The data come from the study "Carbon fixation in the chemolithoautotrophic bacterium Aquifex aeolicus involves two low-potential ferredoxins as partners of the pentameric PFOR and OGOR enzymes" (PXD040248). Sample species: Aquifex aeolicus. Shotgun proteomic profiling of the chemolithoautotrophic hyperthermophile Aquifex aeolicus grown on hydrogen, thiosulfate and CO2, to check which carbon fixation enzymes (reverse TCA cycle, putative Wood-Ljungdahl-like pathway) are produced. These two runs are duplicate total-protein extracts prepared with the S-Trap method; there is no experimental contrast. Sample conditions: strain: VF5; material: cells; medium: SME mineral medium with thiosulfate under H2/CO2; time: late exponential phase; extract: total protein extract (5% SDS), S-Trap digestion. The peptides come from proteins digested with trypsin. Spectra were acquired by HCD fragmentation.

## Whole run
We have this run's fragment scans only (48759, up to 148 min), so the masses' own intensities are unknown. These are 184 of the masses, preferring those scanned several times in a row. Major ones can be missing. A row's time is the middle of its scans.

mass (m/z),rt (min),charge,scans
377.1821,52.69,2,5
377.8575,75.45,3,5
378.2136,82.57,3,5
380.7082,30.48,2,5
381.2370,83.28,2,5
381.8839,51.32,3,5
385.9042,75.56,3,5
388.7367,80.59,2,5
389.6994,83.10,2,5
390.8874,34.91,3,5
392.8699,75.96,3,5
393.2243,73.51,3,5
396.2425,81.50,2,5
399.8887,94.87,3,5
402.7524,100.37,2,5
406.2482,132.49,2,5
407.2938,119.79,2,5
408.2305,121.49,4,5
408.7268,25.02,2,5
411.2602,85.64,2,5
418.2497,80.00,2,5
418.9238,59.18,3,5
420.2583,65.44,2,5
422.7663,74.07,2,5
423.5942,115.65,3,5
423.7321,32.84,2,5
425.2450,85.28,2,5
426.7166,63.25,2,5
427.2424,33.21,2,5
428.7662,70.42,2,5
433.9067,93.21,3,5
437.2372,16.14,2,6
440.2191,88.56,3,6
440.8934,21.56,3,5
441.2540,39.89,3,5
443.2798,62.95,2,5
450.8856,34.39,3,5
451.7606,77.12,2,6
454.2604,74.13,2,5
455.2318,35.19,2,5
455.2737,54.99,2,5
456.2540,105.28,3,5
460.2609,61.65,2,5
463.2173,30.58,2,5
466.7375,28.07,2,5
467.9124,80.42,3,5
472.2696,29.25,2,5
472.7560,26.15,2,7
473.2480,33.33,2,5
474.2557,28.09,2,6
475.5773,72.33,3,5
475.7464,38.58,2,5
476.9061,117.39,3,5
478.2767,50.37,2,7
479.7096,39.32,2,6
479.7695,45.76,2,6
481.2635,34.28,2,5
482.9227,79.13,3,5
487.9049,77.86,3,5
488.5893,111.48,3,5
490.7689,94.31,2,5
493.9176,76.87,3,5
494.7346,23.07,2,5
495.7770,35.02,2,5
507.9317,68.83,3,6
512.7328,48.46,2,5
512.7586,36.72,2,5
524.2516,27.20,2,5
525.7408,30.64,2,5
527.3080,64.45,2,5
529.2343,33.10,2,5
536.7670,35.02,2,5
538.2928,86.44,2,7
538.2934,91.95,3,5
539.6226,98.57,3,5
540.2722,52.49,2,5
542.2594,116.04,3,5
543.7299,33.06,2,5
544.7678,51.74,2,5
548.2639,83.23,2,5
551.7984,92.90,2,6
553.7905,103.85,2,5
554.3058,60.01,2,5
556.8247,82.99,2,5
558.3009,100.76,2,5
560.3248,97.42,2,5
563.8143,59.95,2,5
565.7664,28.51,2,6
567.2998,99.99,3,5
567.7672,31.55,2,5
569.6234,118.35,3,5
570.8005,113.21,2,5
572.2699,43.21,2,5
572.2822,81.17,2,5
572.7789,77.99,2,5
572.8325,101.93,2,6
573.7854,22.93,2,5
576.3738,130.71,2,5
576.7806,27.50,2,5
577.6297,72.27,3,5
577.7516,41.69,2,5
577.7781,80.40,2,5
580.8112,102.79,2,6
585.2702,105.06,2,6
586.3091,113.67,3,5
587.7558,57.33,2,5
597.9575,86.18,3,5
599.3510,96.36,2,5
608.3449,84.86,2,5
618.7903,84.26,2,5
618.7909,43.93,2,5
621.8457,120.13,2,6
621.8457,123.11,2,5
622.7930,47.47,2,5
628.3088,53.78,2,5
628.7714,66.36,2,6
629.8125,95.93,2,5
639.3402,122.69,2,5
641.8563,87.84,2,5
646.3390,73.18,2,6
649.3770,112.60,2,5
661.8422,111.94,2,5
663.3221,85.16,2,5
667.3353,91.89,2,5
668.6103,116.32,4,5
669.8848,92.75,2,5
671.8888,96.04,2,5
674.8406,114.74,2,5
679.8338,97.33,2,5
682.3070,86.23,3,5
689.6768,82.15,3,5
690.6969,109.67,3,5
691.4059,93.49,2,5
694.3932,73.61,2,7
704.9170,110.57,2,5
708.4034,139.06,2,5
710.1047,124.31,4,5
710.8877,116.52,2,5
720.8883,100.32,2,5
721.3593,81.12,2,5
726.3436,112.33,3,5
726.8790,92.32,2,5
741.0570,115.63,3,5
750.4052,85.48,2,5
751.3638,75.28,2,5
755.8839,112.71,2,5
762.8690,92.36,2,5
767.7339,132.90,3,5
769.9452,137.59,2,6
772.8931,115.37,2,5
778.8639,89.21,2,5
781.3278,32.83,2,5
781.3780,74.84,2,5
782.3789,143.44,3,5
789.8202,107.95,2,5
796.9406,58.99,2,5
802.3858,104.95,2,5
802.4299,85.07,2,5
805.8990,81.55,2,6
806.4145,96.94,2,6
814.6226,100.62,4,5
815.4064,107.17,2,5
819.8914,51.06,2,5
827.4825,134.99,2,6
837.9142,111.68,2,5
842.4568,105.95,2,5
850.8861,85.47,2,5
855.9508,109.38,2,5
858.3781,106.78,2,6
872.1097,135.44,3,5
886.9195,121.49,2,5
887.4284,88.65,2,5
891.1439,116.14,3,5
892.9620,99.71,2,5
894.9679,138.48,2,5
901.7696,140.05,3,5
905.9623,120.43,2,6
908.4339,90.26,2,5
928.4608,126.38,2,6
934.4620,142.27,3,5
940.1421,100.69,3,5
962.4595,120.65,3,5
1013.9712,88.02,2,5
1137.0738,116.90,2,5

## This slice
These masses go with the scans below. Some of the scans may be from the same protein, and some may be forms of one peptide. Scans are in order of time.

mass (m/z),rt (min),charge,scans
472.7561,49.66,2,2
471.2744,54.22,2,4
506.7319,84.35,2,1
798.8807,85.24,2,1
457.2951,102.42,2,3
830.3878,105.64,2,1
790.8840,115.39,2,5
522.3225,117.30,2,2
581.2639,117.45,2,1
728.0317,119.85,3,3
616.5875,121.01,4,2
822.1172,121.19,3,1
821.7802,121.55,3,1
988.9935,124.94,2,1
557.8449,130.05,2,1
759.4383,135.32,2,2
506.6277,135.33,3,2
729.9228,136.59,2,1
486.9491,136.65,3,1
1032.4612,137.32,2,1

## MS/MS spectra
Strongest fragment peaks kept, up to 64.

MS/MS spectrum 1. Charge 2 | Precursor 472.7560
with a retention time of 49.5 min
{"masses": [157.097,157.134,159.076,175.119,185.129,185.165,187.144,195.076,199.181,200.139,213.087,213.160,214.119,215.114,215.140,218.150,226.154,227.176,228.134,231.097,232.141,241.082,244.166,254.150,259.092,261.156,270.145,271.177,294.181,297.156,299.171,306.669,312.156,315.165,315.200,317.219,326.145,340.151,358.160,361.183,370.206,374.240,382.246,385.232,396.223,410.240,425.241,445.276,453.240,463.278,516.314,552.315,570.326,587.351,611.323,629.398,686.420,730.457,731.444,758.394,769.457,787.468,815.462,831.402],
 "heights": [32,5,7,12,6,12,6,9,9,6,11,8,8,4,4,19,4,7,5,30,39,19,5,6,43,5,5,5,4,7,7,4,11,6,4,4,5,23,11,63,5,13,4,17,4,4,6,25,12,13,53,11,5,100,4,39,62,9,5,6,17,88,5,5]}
Marked peaks:
- y(1), 175.119
- y(2), 232.141
- y(3), 361.183
- y(5), 587.351
- y(5)++, 294.181
- y(6), 686.420
- y(7), 815.462
- b(2), 259.092
- b(3), 358.160
- y(2)-NH3, 215.114
- y(5)-NH3, 570.326
- b(2)-H2O, 241.082
- b(3)-H2O, 340.151
- a(2), 231.097
- int VL-CO, 185.165
- int LI-CO, 199.181
- int VL, 213.160
- int LI, 227.176
Rank 1: EEVLIEGR
Certainty: very high
Other contenders: none found
From: 3-phosphoshikimate 1-carboxyvinyltransferase (aroA, O67494)
Apparently also in the isolation window: GVGTIAAGVAK/2 at m/z 472.28, with b(2) 157.097, b(3) 214.119, y(2) 218.150, b(4) 315.165, y(3) 317.219, y(4) 374.240, y(5) 445.276, y(6) 516.314, y(7) 629.398, y(9) 787.468

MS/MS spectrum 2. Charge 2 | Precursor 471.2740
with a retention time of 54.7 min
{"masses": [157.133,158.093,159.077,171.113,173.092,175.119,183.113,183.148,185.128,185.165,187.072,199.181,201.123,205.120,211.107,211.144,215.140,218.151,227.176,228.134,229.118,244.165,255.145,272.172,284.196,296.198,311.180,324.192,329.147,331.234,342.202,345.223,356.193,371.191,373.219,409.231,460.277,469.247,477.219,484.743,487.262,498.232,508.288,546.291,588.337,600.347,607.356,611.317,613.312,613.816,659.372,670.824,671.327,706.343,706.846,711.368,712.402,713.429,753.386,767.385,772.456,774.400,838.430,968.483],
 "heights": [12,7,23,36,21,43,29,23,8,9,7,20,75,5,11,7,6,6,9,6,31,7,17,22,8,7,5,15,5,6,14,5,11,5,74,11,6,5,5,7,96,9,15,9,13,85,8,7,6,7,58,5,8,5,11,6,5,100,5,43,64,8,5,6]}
Marked peaks:
- y(1), 175.119
- y(3), 373.219
- y(4), 487.262
- y(5), 600.347
- y(6), 713.429
- b(2), 229.118
- b(3), 342.202
- y(1)-NH3, 158.093
- y(3)-NH3, 356.193
- y(4)-H2O, 469.247
- b(2)-H2O, 211.107
- b(3)-H2O, 324.192
- a(2), 201.123
- int LL-CO, 199.181
- int LL, 227.176
- int LN, 228.134
Rank 1: EVLLNPTR
Certainty: very high
Other contenders: none found
From: 3-phosphoshikimate 1-carboxyvinyltransferase (aroA, O67494)

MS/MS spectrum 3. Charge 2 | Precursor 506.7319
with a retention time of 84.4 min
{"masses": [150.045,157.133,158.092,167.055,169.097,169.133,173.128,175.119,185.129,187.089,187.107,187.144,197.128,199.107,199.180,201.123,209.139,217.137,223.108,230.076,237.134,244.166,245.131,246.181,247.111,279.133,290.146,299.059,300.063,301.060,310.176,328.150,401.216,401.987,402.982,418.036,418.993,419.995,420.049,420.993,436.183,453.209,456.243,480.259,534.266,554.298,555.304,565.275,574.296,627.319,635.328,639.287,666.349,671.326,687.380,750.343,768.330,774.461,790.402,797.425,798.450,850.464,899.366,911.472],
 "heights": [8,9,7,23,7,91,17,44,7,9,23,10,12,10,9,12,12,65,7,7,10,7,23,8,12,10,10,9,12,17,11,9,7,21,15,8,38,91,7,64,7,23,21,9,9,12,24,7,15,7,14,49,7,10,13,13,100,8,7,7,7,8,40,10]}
Marked peaks:
- y(1), 175.119
- y(2), 290.146
- y(3), 453.209
- y(4), 639.287
- y(5), 768.330
- y(6), 899.366
- b(2), 245.131
- y(1)-NH3, 158.092
- y(3)-NH3, 436.183
- a(2), 217.137
Rank 1: LMEWYDR
Certainty: very high
Other contenders: none found
From: ADP-ribosylglycohydrolase (draG, O66816)

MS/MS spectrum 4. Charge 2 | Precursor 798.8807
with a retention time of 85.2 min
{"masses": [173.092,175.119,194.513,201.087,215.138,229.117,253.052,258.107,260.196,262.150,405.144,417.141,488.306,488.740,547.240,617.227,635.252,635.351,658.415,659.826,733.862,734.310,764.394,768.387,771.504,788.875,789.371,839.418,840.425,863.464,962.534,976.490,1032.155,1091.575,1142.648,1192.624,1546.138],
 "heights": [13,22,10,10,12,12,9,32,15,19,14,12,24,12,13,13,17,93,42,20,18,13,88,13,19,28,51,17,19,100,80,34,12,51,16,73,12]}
Marked peaks:
- y(1), 175.119
- y(2), 262.150
- y(5), 635.351
- y(6), 764.394
- y(7), 863.464
- y(8), 962.534
- y(9), 1091.575
- y(10), 1192.624
- b(2), 201.087
- b(3), 258.107
- b(4), 405.144
- b(7), 734.310
- b(6)-H2O, 617.227
- a(2), 173.092
- int EV, 229.117
Rank 1: AEGM(ox)TEVVEPYLSR
Certainty: very high
Other contenders: none found
From: 3-phosphoshikimate 1-carboxyvinyltransferase (aroA, O67494)

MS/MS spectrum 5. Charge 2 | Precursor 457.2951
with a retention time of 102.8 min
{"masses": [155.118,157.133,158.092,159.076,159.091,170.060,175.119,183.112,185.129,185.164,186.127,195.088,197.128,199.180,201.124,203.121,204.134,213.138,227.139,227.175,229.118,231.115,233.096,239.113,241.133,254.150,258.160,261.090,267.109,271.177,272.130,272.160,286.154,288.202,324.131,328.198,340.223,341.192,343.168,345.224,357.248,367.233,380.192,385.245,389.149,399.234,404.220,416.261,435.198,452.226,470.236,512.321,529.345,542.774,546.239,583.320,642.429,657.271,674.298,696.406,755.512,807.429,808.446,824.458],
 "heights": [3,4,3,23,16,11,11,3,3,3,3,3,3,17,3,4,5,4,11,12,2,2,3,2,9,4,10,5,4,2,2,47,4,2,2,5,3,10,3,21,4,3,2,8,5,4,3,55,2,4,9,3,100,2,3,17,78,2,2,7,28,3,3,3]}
Marked peaks:
- y(1), 175.119
- y(2), 288.202
- y(3), 345.224
- y(4), 416.261
- y(5), 529.345
- y(6), 642.429
- y(7), 755.512
- b(2), 159.076
- b(3), 272.160
- b(4), 385.245
- y(1)-NH3, 158.092
- y(2)-NH3, 271.177
- y(3)-NH3, 328.198
- y(4)-NH3, 399.234
- y(5)-NH3, 512.321
- b(3)-H2O, 254.150
- b(4)-H2O, 367.233
- a(4), 357.248
- int AL-CO, 157.133
- int AL, 185.129
- int LL-CO, 199.180
- int LL, 227.175
Rank 1: SALLLAGLR
Certainty: very high
Other contenders: none found
From: 3-phosphoshikimate 1-carboxyvinyltransferase (aroA, O67494)
Apparently also in the isolation window: WVMEQIIEHGK/3 at m/z 457.24, with y(2) 204.134, b(2) 286.154, y(3) 341.192, y(4) 470.236, b(4) 546.239, y(5) 583.320, b(5) 674.298, y(6) 696.406, y(7) 824.458

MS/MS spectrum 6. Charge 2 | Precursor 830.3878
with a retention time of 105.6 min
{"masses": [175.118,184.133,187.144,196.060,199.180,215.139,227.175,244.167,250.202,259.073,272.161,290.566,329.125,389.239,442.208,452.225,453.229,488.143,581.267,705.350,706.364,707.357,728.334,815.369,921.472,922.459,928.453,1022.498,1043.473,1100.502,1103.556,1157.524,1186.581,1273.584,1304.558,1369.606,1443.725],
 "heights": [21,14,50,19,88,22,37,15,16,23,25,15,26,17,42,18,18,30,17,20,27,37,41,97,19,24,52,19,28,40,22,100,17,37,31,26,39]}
Marked peaks:
- y(1), 175.118
- y(3), 452.225
- y(4), 581.267
- y(5), 728.334
- y(6), 815.369
- y(7), 928.453
- y(8), 1043.473
- y(9), 1100.502
- y(10), 1157.524
- y(11), 1304.558
- b(2), 227.175
- y(12)-CH4SO, 1369.606
- a(2), 199.180
Rank 1: LIEM(ox)GGDISFENYR
Certainty: very high
Other contenders: none found
From: 3-phosphoshikimate 1-carboxyvinyltransferase (aroA, O67494)

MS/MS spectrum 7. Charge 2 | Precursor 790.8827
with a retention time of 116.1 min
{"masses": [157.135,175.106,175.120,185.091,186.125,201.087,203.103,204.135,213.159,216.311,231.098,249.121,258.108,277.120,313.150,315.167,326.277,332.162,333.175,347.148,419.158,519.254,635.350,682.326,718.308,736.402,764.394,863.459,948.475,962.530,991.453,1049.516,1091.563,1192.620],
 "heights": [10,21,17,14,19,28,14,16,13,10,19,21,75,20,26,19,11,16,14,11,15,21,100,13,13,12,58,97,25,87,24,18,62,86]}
Relative to scan 4, this peptide measures about 16.00 Da lighter. Shared peaks include scan 4's b(3), y(1), y(5), y(6), y(7), y(8), y(9) and y(10). Moved by the same mass: that scan's b(7) to 718.308.
Marked peaks:
- y(1), 175.120
- y(5), 635.350
- y(6), 764.394
- y(7), 863.459
- y(8), 962.530
- y(9), 1091.563
- y(10), 1192.620
- b(2), 201.087
- b(3), 258.108
- b(7), 718.308
- y(12)-NH3++, 682.326
- int TE-CO, 203.103
- int TE, 231.098
- int EGMT, 419.158
Rank 1: AEGMTEVVEPYLSR
Certainty: very high
Other contenders: none found
From: 3-phosphoshikimate 1-carboxyvinyltransferase (aroA, O67494)

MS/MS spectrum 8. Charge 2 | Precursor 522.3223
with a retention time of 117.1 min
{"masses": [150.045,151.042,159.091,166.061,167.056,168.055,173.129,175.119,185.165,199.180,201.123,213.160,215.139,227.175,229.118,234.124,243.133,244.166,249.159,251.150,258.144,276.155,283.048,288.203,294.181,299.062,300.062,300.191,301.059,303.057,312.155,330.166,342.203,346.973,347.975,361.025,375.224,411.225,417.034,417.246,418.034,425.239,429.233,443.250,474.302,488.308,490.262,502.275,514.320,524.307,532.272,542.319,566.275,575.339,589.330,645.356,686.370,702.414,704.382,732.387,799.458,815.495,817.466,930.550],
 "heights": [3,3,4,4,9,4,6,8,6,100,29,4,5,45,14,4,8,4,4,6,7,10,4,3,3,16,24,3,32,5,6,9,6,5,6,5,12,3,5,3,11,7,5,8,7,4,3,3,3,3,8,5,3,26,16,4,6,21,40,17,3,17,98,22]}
Marked peaks:
- y(2), 276.155
- y(3), 375.224
- y(4), 488.308
- y(5), 575.339
- y(6), 704.382
- y(7), 817.466
- y(8), 930.550
- b(2), 227.175
- y(2)-H2O, 258.144
- y(6)-H2O, 686.370
- y(7)-H2O, 799.458
- a(2), 199.180
- int SL-CO, 173.129
- int LV-CO, 185.165
- int SL, 201.123
- int LV, 213.160
- int LE-CO, 215.139
- int VE, 229.118
- int LE, 243.133
- int SLV, 300.191
- int LES-H2O, 312.155
- int LES, 330.166
- int LVE, 342.203
- int ESLV, 429.233
- int LLES, 443.250
Rank 1: LLLESLVEK
Certainty: very high
Other contenders: none found
From: ADP-ribosylglycohydrolase (draG, O66816)

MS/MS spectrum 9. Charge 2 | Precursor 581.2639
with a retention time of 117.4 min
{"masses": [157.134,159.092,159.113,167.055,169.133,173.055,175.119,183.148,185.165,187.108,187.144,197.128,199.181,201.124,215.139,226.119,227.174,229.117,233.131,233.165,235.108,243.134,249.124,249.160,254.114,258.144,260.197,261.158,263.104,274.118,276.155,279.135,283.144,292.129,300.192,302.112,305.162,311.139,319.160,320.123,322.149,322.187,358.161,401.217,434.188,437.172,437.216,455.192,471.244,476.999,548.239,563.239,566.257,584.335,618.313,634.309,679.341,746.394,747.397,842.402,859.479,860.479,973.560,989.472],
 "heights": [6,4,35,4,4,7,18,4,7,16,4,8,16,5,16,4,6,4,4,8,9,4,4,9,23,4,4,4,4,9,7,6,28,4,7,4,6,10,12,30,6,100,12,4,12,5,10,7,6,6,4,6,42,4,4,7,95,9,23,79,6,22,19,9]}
Marked peaks:
- y(1), 175.119
- y(2), 322.187
- y(3), 437.216
- y(4), 566.257
- y(5), 679.341
- y(6), 842.402
- y(7), 989.472
- b(2), 173.055
- b(3), 320.123
- y(2)-NH3, 305.162
- b(3)-H2O, 302.112
- a(3), 292.129
- int LE-CO, 215.139
- int DF-CO, 235.108
- int LE, 243.134
- int DF, 263.104
- int FY-CO, 283.144
- int FY, 311.139
- int LED, 358.161
Rank 1: GDFYLEDFR
Certainty: very high
Other contenders: none found
From: ADP-ribosylglycohydrolase (draG, O66816)

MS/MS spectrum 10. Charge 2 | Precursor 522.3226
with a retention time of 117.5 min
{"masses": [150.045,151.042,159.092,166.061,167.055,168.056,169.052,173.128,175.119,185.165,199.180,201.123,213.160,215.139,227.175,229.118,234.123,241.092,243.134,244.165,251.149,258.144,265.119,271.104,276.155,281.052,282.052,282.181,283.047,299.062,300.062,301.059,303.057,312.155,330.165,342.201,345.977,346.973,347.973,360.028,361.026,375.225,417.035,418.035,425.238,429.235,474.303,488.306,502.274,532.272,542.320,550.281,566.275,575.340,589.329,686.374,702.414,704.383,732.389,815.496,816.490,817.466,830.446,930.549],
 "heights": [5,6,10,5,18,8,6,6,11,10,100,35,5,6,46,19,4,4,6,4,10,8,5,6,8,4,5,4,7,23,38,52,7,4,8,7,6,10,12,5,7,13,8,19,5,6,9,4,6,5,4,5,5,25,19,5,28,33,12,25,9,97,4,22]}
Same precursor as scan 8 and at about the same time. Shared peaks include scan 8's b(2), y(2), y(3), y(4), y(5), y(6), y(7) and y(8).
Marked peaks:
- y(2), 276.155
- y(3), 375.225
- y(4), 488.306
- y(5), 575.340
- y(6), 704.383
- y(7), 817.466
- y(8), 930.549
- b(2), 227.175
- y(2)-H2O, 258.144
- y(6)-H2O, 686.374
- a(2), 199.180
- int LES-H2O, 312.155
- int LES, 330.165
- int LVE, 342.201
- int ESLV, 429.235
Rank 1: LLLESLVEK
Certainty: very high
Other contenders: none found
From: ADP-ribosylglycohydrolase (draG, O66816)

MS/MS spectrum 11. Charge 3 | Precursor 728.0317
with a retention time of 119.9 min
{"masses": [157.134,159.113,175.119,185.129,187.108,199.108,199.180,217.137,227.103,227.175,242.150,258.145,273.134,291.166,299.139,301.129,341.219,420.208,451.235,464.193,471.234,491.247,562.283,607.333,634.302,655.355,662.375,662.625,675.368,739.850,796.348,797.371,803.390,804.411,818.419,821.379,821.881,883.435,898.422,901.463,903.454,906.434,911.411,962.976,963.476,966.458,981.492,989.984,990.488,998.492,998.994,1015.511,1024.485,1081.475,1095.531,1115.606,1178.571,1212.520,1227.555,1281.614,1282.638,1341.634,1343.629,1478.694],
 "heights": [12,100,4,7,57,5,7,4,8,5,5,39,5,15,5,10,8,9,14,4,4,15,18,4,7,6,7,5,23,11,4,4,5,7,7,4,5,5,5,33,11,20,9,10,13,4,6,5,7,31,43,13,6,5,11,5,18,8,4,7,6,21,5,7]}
Marked peaks:
- y(3), 291.166
- y(4), 420.208
- y(5), 491.247
- y(6), 562.283
- y(7), 675.368
- y(8), 804.411
- y(9), 901.463
- y(9)++, 451.235
- y(10), 1015.511
- y(11), 1178.571
- y(12), 1341.634
- y(13), 1478.694
- y(13)++, 739.850
- y(14)++, 821.379
- y(16)++, 906.434
- y(17)++, 962.976
- y(18)++, 998.492
- b(2), 187.108
- b(3), 258.145
- y(6)-NH3++, 273.134
- y(18)-NH3++, 989.984
- b(18)-NH3++, 966.458
- a(2), 159.113
- int AL-CO, 157.134
- int AL, 185.129
- int PE-CO, 199.108
- int PE, 227.103
- int ALG, 242.150
- int YH, 301.129
- int VALG, 341.219
- int YHY, 464.193
- int GLYH, 471.234
- y(14)++ iso1, 821.881
- y(17)++ iso1, 963.476
- y(18)-NH3++ iso1, 990.488
- y(18)++ iso1, 998.994
Rank 1: SVALGLYHYYNPELAAEGSK
Certainty: very high
Other contenders: none found
From: ADP-ribosylglycohydrolase (draG, O66816)

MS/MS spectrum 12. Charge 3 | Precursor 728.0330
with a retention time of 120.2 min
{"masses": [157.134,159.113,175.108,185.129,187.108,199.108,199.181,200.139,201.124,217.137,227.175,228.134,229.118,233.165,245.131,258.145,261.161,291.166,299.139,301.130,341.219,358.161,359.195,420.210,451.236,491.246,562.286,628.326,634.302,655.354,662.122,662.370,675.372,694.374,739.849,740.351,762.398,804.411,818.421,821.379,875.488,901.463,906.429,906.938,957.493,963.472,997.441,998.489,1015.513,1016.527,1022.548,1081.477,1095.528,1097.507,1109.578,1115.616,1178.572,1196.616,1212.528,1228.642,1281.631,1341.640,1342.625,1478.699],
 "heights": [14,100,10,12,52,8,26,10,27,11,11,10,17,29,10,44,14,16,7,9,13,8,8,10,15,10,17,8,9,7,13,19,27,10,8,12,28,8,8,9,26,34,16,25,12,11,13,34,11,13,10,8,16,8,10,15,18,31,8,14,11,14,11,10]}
Same precursor as scan 11 and at about the same time. The peaks in common include scan 11's y(10), y(11), y(12), y(13), y(13)++, y(14)++, y(16)++ and y(18)++.
Marked peaks:
- y(3), 291.166
- y(4), 420.210
- y(5), 491.246
- y(6), 562.286
- y(7), 675.372
- y(8), 804.411
- y(9), 901.463
- y(9)++, 451.236
- y(10), 1015.513
- y(11), 1178.572
- y(12), 1341.640
- y(13), 1478.699
- y(13)++, 739.849
- y(14)++, 821.379
- y(16)++, 906.429
- y(18)++, 998.489
- b(2), 187.108
- b(3), 258.145
- b(11), 1281.631
- a(2), 159.113
- int AL-CO, 157.134
- int AL, 185.129
- int YH, 301.130
- int VALG, 341.219
- y(13)++ iso1, 740.351
- y(16)++ iso1, 906.938
Rank 1: SVALGLYHYYNPELAAEGSK
Certainty: very high
Other contenders: none found
From: ADP-ribosylglycohydrolase (draG, O66816)

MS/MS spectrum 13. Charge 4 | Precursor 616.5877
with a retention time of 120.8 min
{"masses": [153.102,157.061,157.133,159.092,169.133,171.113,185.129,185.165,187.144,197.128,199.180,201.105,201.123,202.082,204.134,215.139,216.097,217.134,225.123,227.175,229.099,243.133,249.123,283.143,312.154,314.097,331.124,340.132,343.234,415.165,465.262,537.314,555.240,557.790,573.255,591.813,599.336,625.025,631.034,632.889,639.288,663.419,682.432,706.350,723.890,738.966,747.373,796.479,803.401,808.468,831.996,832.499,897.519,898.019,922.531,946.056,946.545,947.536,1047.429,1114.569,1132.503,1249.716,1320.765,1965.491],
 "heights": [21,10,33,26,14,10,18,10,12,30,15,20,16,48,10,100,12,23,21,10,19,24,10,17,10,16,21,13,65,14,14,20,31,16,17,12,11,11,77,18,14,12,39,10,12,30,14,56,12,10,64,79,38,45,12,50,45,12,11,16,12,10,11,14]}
Marked peaks:
- y(3), 343.234
- y(11)++, 632.889
- y(12)++, 682.432
- y(13)++, 738.966
- y(14)++, 796.479
- y(15)++, 831.996
- y(16)++, 897.519
- y(17)++, 946.056
- y(17)+++, 631.034
- b(2), 243.133
- b(5), 573.255
- b(2)-H2O, 225.123
- b(3)-H2O, 312.154
- b(5)-H2O, 555.240
- a(2), 215.139
- int PV-CO, 169.133
- int PV, 197.128
- int PM-CO, 201.105
- int LS, 201.123
- int SN, 202.082
- int PM, 229.099
- int SNE, 331.124
- int PMAD, 415.165
- y(15)++ iso1, 832.499
- y(16)++ iso1, 898.019
Rank 1: ELSNEPMADLVVRPVDNLKPVK
Certainty: high
Other contenders: none found
From: 3-phosphoshikimate 1-carboxyvinyltransferase (aroA, O67494)

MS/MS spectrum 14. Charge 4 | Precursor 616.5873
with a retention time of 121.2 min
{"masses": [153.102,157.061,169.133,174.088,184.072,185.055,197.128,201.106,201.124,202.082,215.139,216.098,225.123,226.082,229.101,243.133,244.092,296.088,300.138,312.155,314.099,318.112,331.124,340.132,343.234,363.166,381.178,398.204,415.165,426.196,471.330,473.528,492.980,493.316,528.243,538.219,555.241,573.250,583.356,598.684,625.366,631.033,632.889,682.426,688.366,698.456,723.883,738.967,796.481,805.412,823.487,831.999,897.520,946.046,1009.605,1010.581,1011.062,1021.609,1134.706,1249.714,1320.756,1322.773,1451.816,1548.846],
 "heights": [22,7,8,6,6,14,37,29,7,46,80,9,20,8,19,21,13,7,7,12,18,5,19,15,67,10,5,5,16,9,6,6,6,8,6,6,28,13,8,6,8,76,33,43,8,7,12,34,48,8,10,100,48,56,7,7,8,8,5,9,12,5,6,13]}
Same precursor as scan 13 and at about the same time. Recurring here: that scan's y(11)++, y(12)++, y(13)++, y(14)++, y(15)++, y(16)++, y(17)++ and y(17)+++.
Marked peaks:
- y(3), 343.234
- y(4), 471.330
- y(6), 698.456
- y(9), 1009.605
- y(10)++, 583.356
- y(11)++, 632.889
- y(12)++, 682.426
- y(13)++, 738.967
- y(13)+++, 492.980
- y(14)++, 796.481
- y(15)++, 831.999
- y(16)++, 897.520
- y(16)+++, 598.684
- y(17)++, 946.046
- y(17)+++, 631.033
- b(2), 243.133
- b(5), 573.250
- y(15)-NH3++, 823.487
- b(2)-H2O, 225.123
- b(3)-H2O, 312.155
- b(4)-H2O, 426.196
- b(5)-H2O, 555.241
- a(2), 215.139
- int PV-CO, 169.133
- int SN-CO, 174.088
- int SN-H2O, 184.072
- int PV, 197.128
- int PM-CO, 201.106
- int LS, 201.124
- int SN, 202.082
- int NE-CO, 216.098
- int NE-H2O, 226.082
- int PM, 229.101
- int NE, 244.092
- int PMA, 300.138
- int MAD, 318.112
- int SNE, 331.124
- int PMAD, 415.165
- y(13)+++ iso1, 493.316
Rank 1: ELSNEPMADLVVRPVDNLKPVK
Certainty: very high
Other contenders: none found
From: 3-phosphoshikimate 1-carboxyvinyltransferase (aroA, O67494)

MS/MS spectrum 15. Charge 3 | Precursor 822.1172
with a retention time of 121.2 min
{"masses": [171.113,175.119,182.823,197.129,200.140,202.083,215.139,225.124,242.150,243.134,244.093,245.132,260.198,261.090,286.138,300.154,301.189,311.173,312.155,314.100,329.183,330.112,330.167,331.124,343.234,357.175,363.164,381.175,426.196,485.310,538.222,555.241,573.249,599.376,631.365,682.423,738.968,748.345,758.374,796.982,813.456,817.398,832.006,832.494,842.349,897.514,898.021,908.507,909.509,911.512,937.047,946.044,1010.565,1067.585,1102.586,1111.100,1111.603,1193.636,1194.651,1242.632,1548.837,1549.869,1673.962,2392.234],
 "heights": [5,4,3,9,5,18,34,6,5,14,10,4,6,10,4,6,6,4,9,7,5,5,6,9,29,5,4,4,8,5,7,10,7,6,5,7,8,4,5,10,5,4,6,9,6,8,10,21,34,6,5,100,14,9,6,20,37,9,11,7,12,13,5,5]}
Marked peaks:
- y(3), 343.234
- y(12)++, 682.423
- y(13)++, 738.968
- y(15)++, 832.006
- y(16)++, 897.514
- y(17)++, 946.044
- y(18)++, 1010.565
- y(19)++, 1067.585
- y(20)++, 1111.100
- b(2), 243.134
- b(3), 330.167
- b(5), 573.249
- y(17)-H2O++, 937.047
- y(20)-NH3++, 1102.586
- b(2)-H2O, 225.124
- b(3)-H2O, 312.155
- b(4)-H2O, 426.196
- b(5)-H2O, 555.241
- a(2), 215.139
- int PV, 197.129
- int SN, 202.083
- int NE, 244.093
- int ADL, 300.154
- int SNE, 331.124
- y(16)++ iso1, 898.021
- y(20)++ iso1, 1111.603
Rank 1: ELSNEPMADLVVRPVDNLKPVK via the M+1 peak
Certainty: high
Other contenders: none found
From: 3-phosphoshikimate 1-carboxyvinyltransferase (aroA, O67494)

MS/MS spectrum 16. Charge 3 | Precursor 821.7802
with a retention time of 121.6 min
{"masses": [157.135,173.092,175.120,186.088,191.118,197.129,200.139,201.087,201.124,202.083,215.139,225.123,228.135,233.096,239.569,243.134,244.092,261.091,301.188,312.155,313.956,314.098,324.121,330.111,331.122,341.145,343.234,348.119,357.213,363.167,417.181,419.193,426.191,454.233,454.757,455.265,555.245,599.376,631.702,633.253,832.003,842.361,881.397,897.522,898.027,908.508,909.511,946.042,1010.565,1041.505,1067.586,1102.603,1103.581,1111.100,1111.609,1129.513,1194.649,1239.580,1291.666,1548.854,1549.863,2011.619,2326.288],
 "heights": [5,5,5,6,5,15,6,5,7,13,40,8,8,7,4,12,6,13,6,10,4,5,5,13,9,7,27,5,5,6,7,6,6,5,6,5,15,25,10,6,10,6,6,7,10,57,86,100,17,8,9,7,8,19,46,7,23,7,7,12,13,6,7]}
The same neutral mass as scan 14, in a different charge state and at about the same time. Shared peaks include scan 14's b(2), y(3), y(15)++, y(16)++ and y(17)++.
Marked peaks:
- y(3), 343.234
- y(15)++, 832.003
- y(16)++, 897.522
- y(17)++, 946.042
- y(18)++, 1010.565
- y(19)++, 1067.586
- y(20)++, 1111.100
- b(2), 243.134
- y(20)-NH3++, 1102.603
- b(2)-H2O, 225.123
- b(3)-H2O, 312.155
- b(4)-H2O, 426.191
- b(5)-H2O, 555.245
- a(2), 215.139
- int NEP, 341.145
- y(16)++ iso1, 898.027
- y(20)++ iso1, 1111.609
Rank 1: ELSNEPMADLVVRPVDNLKPVK
Certainty: high
Other contenders: none found
From: 3-phosphoshikimate 1-carboxyvinyltransferase (aroA, O67494)

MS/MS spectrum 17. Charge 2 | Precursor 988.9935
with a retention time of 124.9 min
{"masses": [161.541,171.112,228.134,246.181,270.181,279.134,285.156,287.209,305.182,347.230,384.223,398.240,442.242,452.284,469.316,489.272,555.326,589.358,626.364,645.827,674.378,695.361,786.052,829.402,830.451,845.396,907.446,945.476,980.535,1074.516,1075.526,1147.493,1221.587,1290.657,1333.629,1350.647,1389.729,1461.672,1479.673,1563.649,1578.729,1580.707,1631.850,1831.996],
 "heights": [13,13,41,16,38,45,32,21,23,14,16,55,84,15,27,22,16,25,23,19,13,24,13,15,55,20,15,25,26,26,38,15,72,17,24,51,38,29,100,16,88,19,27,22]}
Marked peaks:
- y(3), 305.182
- y(4), 442.242
- y(5), 555.326
- y(6), 626.364
- y(8), 830.451
- y(9), 945.476
- y(10), 1074.516
- y(11), 1221.587
- y(13), 1479.673
- y(14), 1578.729
- b(2), 171.112
- b(3), 270.181
- b(4), 398.240
- y(13)-H2O, 1461.672
- y(15)-NH3++, 845.396
- int VQ, 228.134
- int GVQ, 285.156
- int GVQV, 384.223
- y(10) iso1, 1075.526
Rank 1: LGVQVEEFEDGFAIHGTK via the M+1 peak
Certainty: very high
Other contenders: none found
From: 3-phosphoshikimate 1-carboxyvinyltransferase (aroA, O67494)

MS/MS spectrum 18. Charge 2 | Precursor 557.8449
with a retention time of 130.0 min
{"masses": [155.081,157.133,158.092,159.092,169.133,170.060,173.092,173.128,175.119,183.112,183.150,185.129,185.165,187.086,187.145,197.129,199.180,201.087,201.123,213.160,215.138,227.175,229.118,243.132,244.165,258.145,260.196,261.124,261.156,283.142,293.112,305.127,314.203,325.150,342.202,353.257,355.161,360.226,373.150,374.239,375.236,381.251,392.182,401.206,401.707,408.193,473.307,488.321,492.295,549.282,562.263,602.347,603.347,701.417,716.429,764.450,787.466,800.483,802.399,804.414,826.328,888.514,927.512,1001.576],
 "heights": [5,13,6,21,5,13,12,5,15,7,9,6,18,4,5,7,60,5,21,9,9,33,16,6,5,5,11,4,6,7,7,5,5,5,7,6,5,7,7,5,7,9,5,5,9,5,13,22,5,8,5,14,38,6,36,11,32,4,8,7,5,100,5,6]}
Marked peaks:
- y(1), 175.119
- y(3), 375.236
- y(4), 488.321
- y(5), 603.347
- y(6), 716.429
- y(7), 787.466
- y(8), 888.514
- b(2), 227.175
- y(1)-NH3, 158.092
- y(9)-H2O++, 492.295
- b(4)-H2O, 381.251
- a(2), 199.180
- int TA-H2O, 155.081
- int AI-CO, 157.133
- int TA, 173.092
- int LS-CO, 173.128
- int LS-H2O, 183.112
- int AI, 185.129
- int LT-CO, 187.145
- int LT-H2O, 197.129
- int LS, 201.123
- int LT, 215.138
- int ID, 229.118
- int IDL, 342.202
- int TAID, 401.206
Rank 1: LLTAIDLLSR
Certainty: very high
Other contenders: none found
From: ADP-ribosylglycohydrolase (draG, O66816)

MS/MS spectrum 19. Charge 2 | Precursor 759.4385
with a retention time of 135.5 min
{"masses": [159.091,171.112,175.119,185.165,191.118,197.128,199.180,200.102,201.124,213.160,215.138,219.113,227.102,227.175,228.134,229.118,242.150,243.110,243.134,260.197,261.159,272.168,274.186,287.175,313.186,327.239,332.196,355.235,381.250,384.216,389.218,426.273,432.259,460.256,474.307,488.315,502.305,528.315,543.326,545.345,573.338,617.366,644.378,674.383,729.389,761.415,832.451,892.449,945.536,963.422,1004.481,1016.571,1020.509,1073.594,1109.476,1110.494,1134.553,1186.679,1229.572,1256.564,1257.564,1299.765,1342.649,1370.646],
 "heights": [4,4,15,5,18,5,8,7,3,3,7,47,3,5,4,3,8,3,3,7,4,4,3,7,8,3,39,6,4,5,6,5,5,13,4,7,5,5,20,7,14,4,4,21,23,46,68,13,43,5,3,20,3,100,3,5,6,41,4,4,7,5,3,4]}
Marked peaks:
- y(1), 175.119
- y(2), 274.186
- y(4), 488.315
- y(5), 617.366
- y(6), 674.383
- y(7), 761.415
- y(8), 832.451
- y(9), 945.536
- y(10), 1016.571
- y(11), 1073.594
- y(12), 1186.679
- y(13), 1299.765
- b(2), 219.113
- b(3), 332.196
- b(5), 502.305
- b(6), 573.338
- a(2), 191.118
- a(5), 474.307
- a(6), 545.345
- int LG, 171.112
- int LV-CO, 185.165
- int TL-H2O, 197.128
- int IL-CO, 199.180
- int LV, 213.160
- int TL, 215.138
- int IL, 227.175
- int LGA, 242.150
- int FI, 261.159
- int GALA, 313.186
- int ILGA, 355.235
Rank 1: AFILGALASGETLVR
Certainty: very high
Other contenders: none found
From: 3-phosphoshikimate 1-carboxyvinyltransferase (aroA, O67494)

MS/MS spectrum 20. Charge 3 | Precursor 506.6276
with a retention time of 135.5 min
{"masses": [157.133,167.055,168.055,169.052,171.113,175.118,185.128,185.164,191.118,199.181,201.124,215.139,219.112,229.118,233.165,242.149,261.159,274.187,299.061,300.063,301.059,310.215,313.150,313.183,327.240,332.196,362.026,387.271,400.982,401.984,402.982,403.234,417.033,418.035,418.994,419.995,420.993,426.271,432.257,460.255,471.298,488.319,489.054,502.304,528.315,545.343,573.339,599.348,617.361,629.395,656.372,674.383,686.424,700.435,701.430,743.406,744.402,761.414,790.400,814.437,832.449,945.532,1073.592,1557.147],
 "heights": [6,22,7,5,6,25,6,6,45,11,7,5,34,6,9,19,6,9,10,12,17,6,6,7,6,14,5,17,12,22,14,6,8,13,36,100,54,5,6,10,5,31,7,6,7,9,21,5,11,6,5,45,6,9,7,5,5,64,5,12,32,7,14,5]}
Same neutral mass as scan 19, in a different charge state and at about the same time. Recurring here: that scan's y(2), y(4), y(5), y(6), y(7), y(8), y(9) and y(11).
Marked peaks:
- y(1), 175.118
- y(2), 274.187
- y(3), 387.271
- y(4), 488.319
- y(5), 617.361
- y(6), 674.383
- y(7), 761.414
- y(8), 832.449
- y(9), 945.532
- y(11), 1073.592
- b(2), 219.112
- b(3), 332.196
- b(5), 502.304
- b(6), 573.339
- b(7), 686.424
- y(4)-NH3, 471.298
- y(5)-H2O, 599.348
- y(6)-H2O, 656.372
- y(7)-H2O, 743.406
- y(8)-H2O, 814.437
- a(2), 191.118
- a(6), 545.343
- int AL-CO, 157.133
- int LG, 171.113
- int AL, 185.128
- int TL, 215.139
- int FI-CO, 233.165
- int LGA, 242.149
- int FI, 261.159
Rank 1: AFILGALASGETLVR
Certainty: very high
Other contenders: none found
From: 3-phosphoshikimate 1-carboxyvinyltransferase (aroA, O67494)

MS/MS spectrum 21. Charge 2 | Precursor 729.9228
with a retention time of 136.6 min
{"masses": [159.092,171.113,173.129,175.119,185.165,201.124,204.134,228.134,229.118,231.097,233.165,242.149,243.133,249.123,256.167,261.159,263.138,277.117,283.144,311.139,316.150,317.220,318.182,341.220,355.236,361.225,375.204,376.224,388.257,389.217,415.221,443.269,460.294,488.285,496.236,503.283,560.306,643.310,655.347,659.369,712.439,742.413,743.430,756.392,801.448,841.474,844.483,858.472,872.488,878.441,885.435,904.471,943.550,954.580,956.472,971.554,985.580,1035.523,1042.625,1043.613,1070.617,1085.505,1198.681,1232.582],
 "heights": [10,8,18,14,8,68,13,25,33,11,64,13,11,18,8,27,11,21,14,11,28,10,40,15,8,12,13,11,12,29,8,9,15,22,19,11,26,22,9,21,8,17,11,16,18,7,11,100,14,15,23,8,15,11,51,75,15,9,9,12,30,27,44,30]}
Marked peaks:
- y(2), 204.134
- y(3), 317.220
- y(4), 388.257
- y(5), 503.283
- y(6), 560.306
- y(7), 659.369
- y(9), 801.448
- y(10), 858.472
- y(11), 971.554
- y(12), 1070.617
- y(14), 1198.681
- b(2), 261.159
- b(3), 318.182
- b(4), 389.217
- b(5), 488.285
- a(2), 233.165
- a(4), 361.225
- a(5), 460.294
- int IG, 171.113
- int GAV, 228.134
- int IGA, 242.149
- int IGAV, 341.220
Rank 1: FIGAVLGAAVGDALGK
Certainty: very high
Other contenders: none found
From: ADP-ribosylglycohydrolase (draG, O66816)
Apparently also in the isolation window: DIFEAELFGYEK/2 at m/z 730.85, with b(2) 229.118, y(5) 643.310, y(6) 756.392, y(7) 885.435, y(8) 956.472, y(10) 1232.582

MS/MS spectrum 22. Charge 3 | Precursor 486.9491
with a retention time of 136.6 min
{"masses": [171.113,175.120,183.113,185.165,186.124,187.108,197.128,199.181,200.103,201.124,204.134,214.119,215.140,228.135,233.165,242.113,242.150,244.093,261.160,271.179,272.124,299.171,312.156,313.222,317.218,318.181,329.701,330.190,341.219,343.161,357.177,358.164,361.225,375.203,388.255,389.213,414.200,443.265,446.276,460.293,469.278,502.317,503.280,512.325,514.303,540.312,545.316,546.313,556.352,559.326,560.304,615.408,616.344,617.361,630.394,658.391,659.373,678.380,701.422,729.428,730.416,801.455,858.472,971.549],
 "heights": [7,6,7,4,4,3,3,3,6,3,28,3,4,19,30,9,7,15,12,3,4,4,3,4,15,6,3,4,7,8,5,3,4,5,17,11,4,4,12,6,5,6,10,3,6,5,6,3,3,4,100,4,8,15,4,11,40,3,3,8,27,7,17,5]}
The same neutral mass as scan 21, at another charge and at about the same time. The peaks in common include that scan's y(2), y(3), y(4), y(5), y(6), y(7), y(10) and y(11).
Marked peaks:
- y(2), 204.134
- y(3), 317.218
- y(4), 388.255
- y(5), 503.280
- y(6), 560.304
- y(7), 659.373
- y(7)++, 330.190
- y(8), 730.416
- y(10), 858.472
- y(11), 971.549
- b(2), 261.160
- b(3), 318.181
- b(7), 658.391
- b(8), 729.428
- y(2)-H2O, 186.124
- y(2)-NH3, 187.108
- a(2), 233.165
- a(7), 630.394
- int IG, 171.113
- int GAA, 200.103
- int GAV, 228.135
- int IGA, 242.150
- int GDA, 244.093
- int VGD, 272.124
- int GAAV, 299.171
- int IGAV, 341.219
- int AVGD, 343.161
- int GDAL, 357.177
Rank 1: FIGAVLGAAVGDALGK
Certainty: very high
Other contenders: none found
From: ADP-ribosylglycohydrolase (draG, O66816)

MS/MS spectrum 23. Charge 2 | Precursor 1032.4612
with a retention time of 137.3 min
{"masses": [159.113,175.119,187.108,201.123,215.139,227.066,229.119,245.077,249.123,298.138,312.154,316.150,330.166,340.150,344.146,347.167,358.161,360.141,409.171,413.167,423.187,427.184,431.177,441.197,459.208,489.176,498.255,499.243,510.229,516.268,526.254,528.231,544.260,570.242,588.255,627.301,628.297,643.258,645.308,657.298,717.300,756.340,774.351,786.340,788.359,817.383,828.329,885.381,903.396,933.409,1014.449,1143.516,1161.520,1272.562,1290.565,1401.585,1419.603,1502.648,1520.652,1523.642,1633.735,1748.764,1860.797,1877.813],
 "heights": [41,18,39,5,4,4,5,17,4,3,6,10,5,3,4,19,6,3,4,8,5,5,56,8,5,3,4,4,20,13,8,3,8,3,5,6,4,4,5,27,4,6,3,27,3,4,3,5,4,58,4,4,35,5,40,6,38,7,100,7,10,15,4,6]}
Marked peaks:
- y(1), 175.119
- y(3), 347.167
- y(4), 510.229
- y(5), 657.298
- y(6), 786.340
- y(7), 933.409
- y(9), 1161.520
- y(10), 1290.565
- y(11), 1419.603
- y(12), 1520.652
- y(13), 1633.735
- y(14), 1748.764
- y(15), 1877.813
- b(2), 187.108
- b(3), 316.150
- b(4), 431.177
- b(5), 544.260
- b(6), 645.308
- b(7), 774.351
- b(8), 903.396
- y(9)-H2O, 1143.516
- y(10)-H2O, 1272.562
- y(11)-H2O, 1401.585
- y(12)-H2O, 1502.648
- b(3)-H2O, 298.138
- b(4)-H2O, 413.167
- b(5)-H2O, 526.254
- b(6)-H2O, 627.301
- b(7)-H2O, 756.340
- b(8)-H2O, 885.381
- a(2), 159.113
- a(5), 516.268
- int VE-CO, 201.123
- int IT, 215.139
- int ED-H2O, 227.066
- int VE, 229.119
- int ED, 245.077
- int DIT-H2O, 312.154
- int DIT, 330.166
- int EDI-H2O, 340.150
- int VED, 344.146
- int EDI, 358.161
- int TEE, 360.141
- int EDIT, 459.208
Rank 1: SVEDITEEEVFEFYGDR
Certainty: very high
Other contenders: none found
From: ADP-ribosylglycohydrolase (draG, O66816)

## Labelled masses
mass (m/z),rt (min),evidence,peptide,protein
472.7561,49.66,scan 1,EEVLIEGR,aroA
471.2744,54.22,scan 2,EVLLNPTR,aroA
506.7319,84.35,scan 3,LMEWYDR,draG
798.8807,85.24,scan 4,AEGM(ox)TEVVEPYLSR,aroA
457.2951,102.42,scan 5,SALLLAGLR,aroA
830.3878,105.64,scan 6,LIEM(ox)GGDISFENYR,aroA
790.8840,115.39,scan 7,AEGMTEVVEPYLSR,aroA
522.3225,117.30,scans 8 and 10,LLLESLVEK,draG
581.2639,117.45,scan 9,GDFYLEDFR,draG
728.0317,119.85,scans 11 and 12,SVALGLYHYYNPELAAEGSK,draG
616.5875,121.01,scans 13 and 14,ELSNEPMADLVVRPVDNLKPVK,aroA
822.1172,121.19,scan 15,ELSNEPMADLVVRPVDNLKPVK via the M+1 peak,aroA
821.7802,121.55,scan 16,ELSNEPMADLVVRPVDNLKPVK,aroA
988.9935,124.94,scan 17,LGVQVEEFEDGFAIHGTK via the M+1 peak,aroA
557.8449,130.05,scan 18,LLTAIDLLSR,draG
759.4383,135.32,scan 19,AFILGALASGETLVR,aroA
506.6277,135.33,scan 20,AFILGALASGETLVR,aroA
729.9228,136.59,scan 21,FIGAVLGAAVGDALGK,draG
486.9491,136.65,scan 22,FIGAVLGAAVGDALGK,draG
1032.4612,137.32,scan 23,SVEDITEEEVFEFYGDR,draG

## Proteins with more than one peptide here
- Scans 1, 2, 4, 5, 6, 7, 13, 14, 15, 16, 17, 19 and 20: 8 peptides of 3-phosphoshikimate 1-carboxyvinyltransferase (aroA, O67494). These scans cover residues 26-40, 67-74, 169-191, 257-264, 271-306 and 359-376 of its 431 residues.
- Scans 3, 8, 9, 10, 11, 12, 18, 21, 22 and 23: 7 peptides of ADP-ribosylglycohydrolase (draG, O66816). These scans cover residues 9-41, 71-79, 91-97, 108-117, 137-156 and 185-193 of its 330 residues.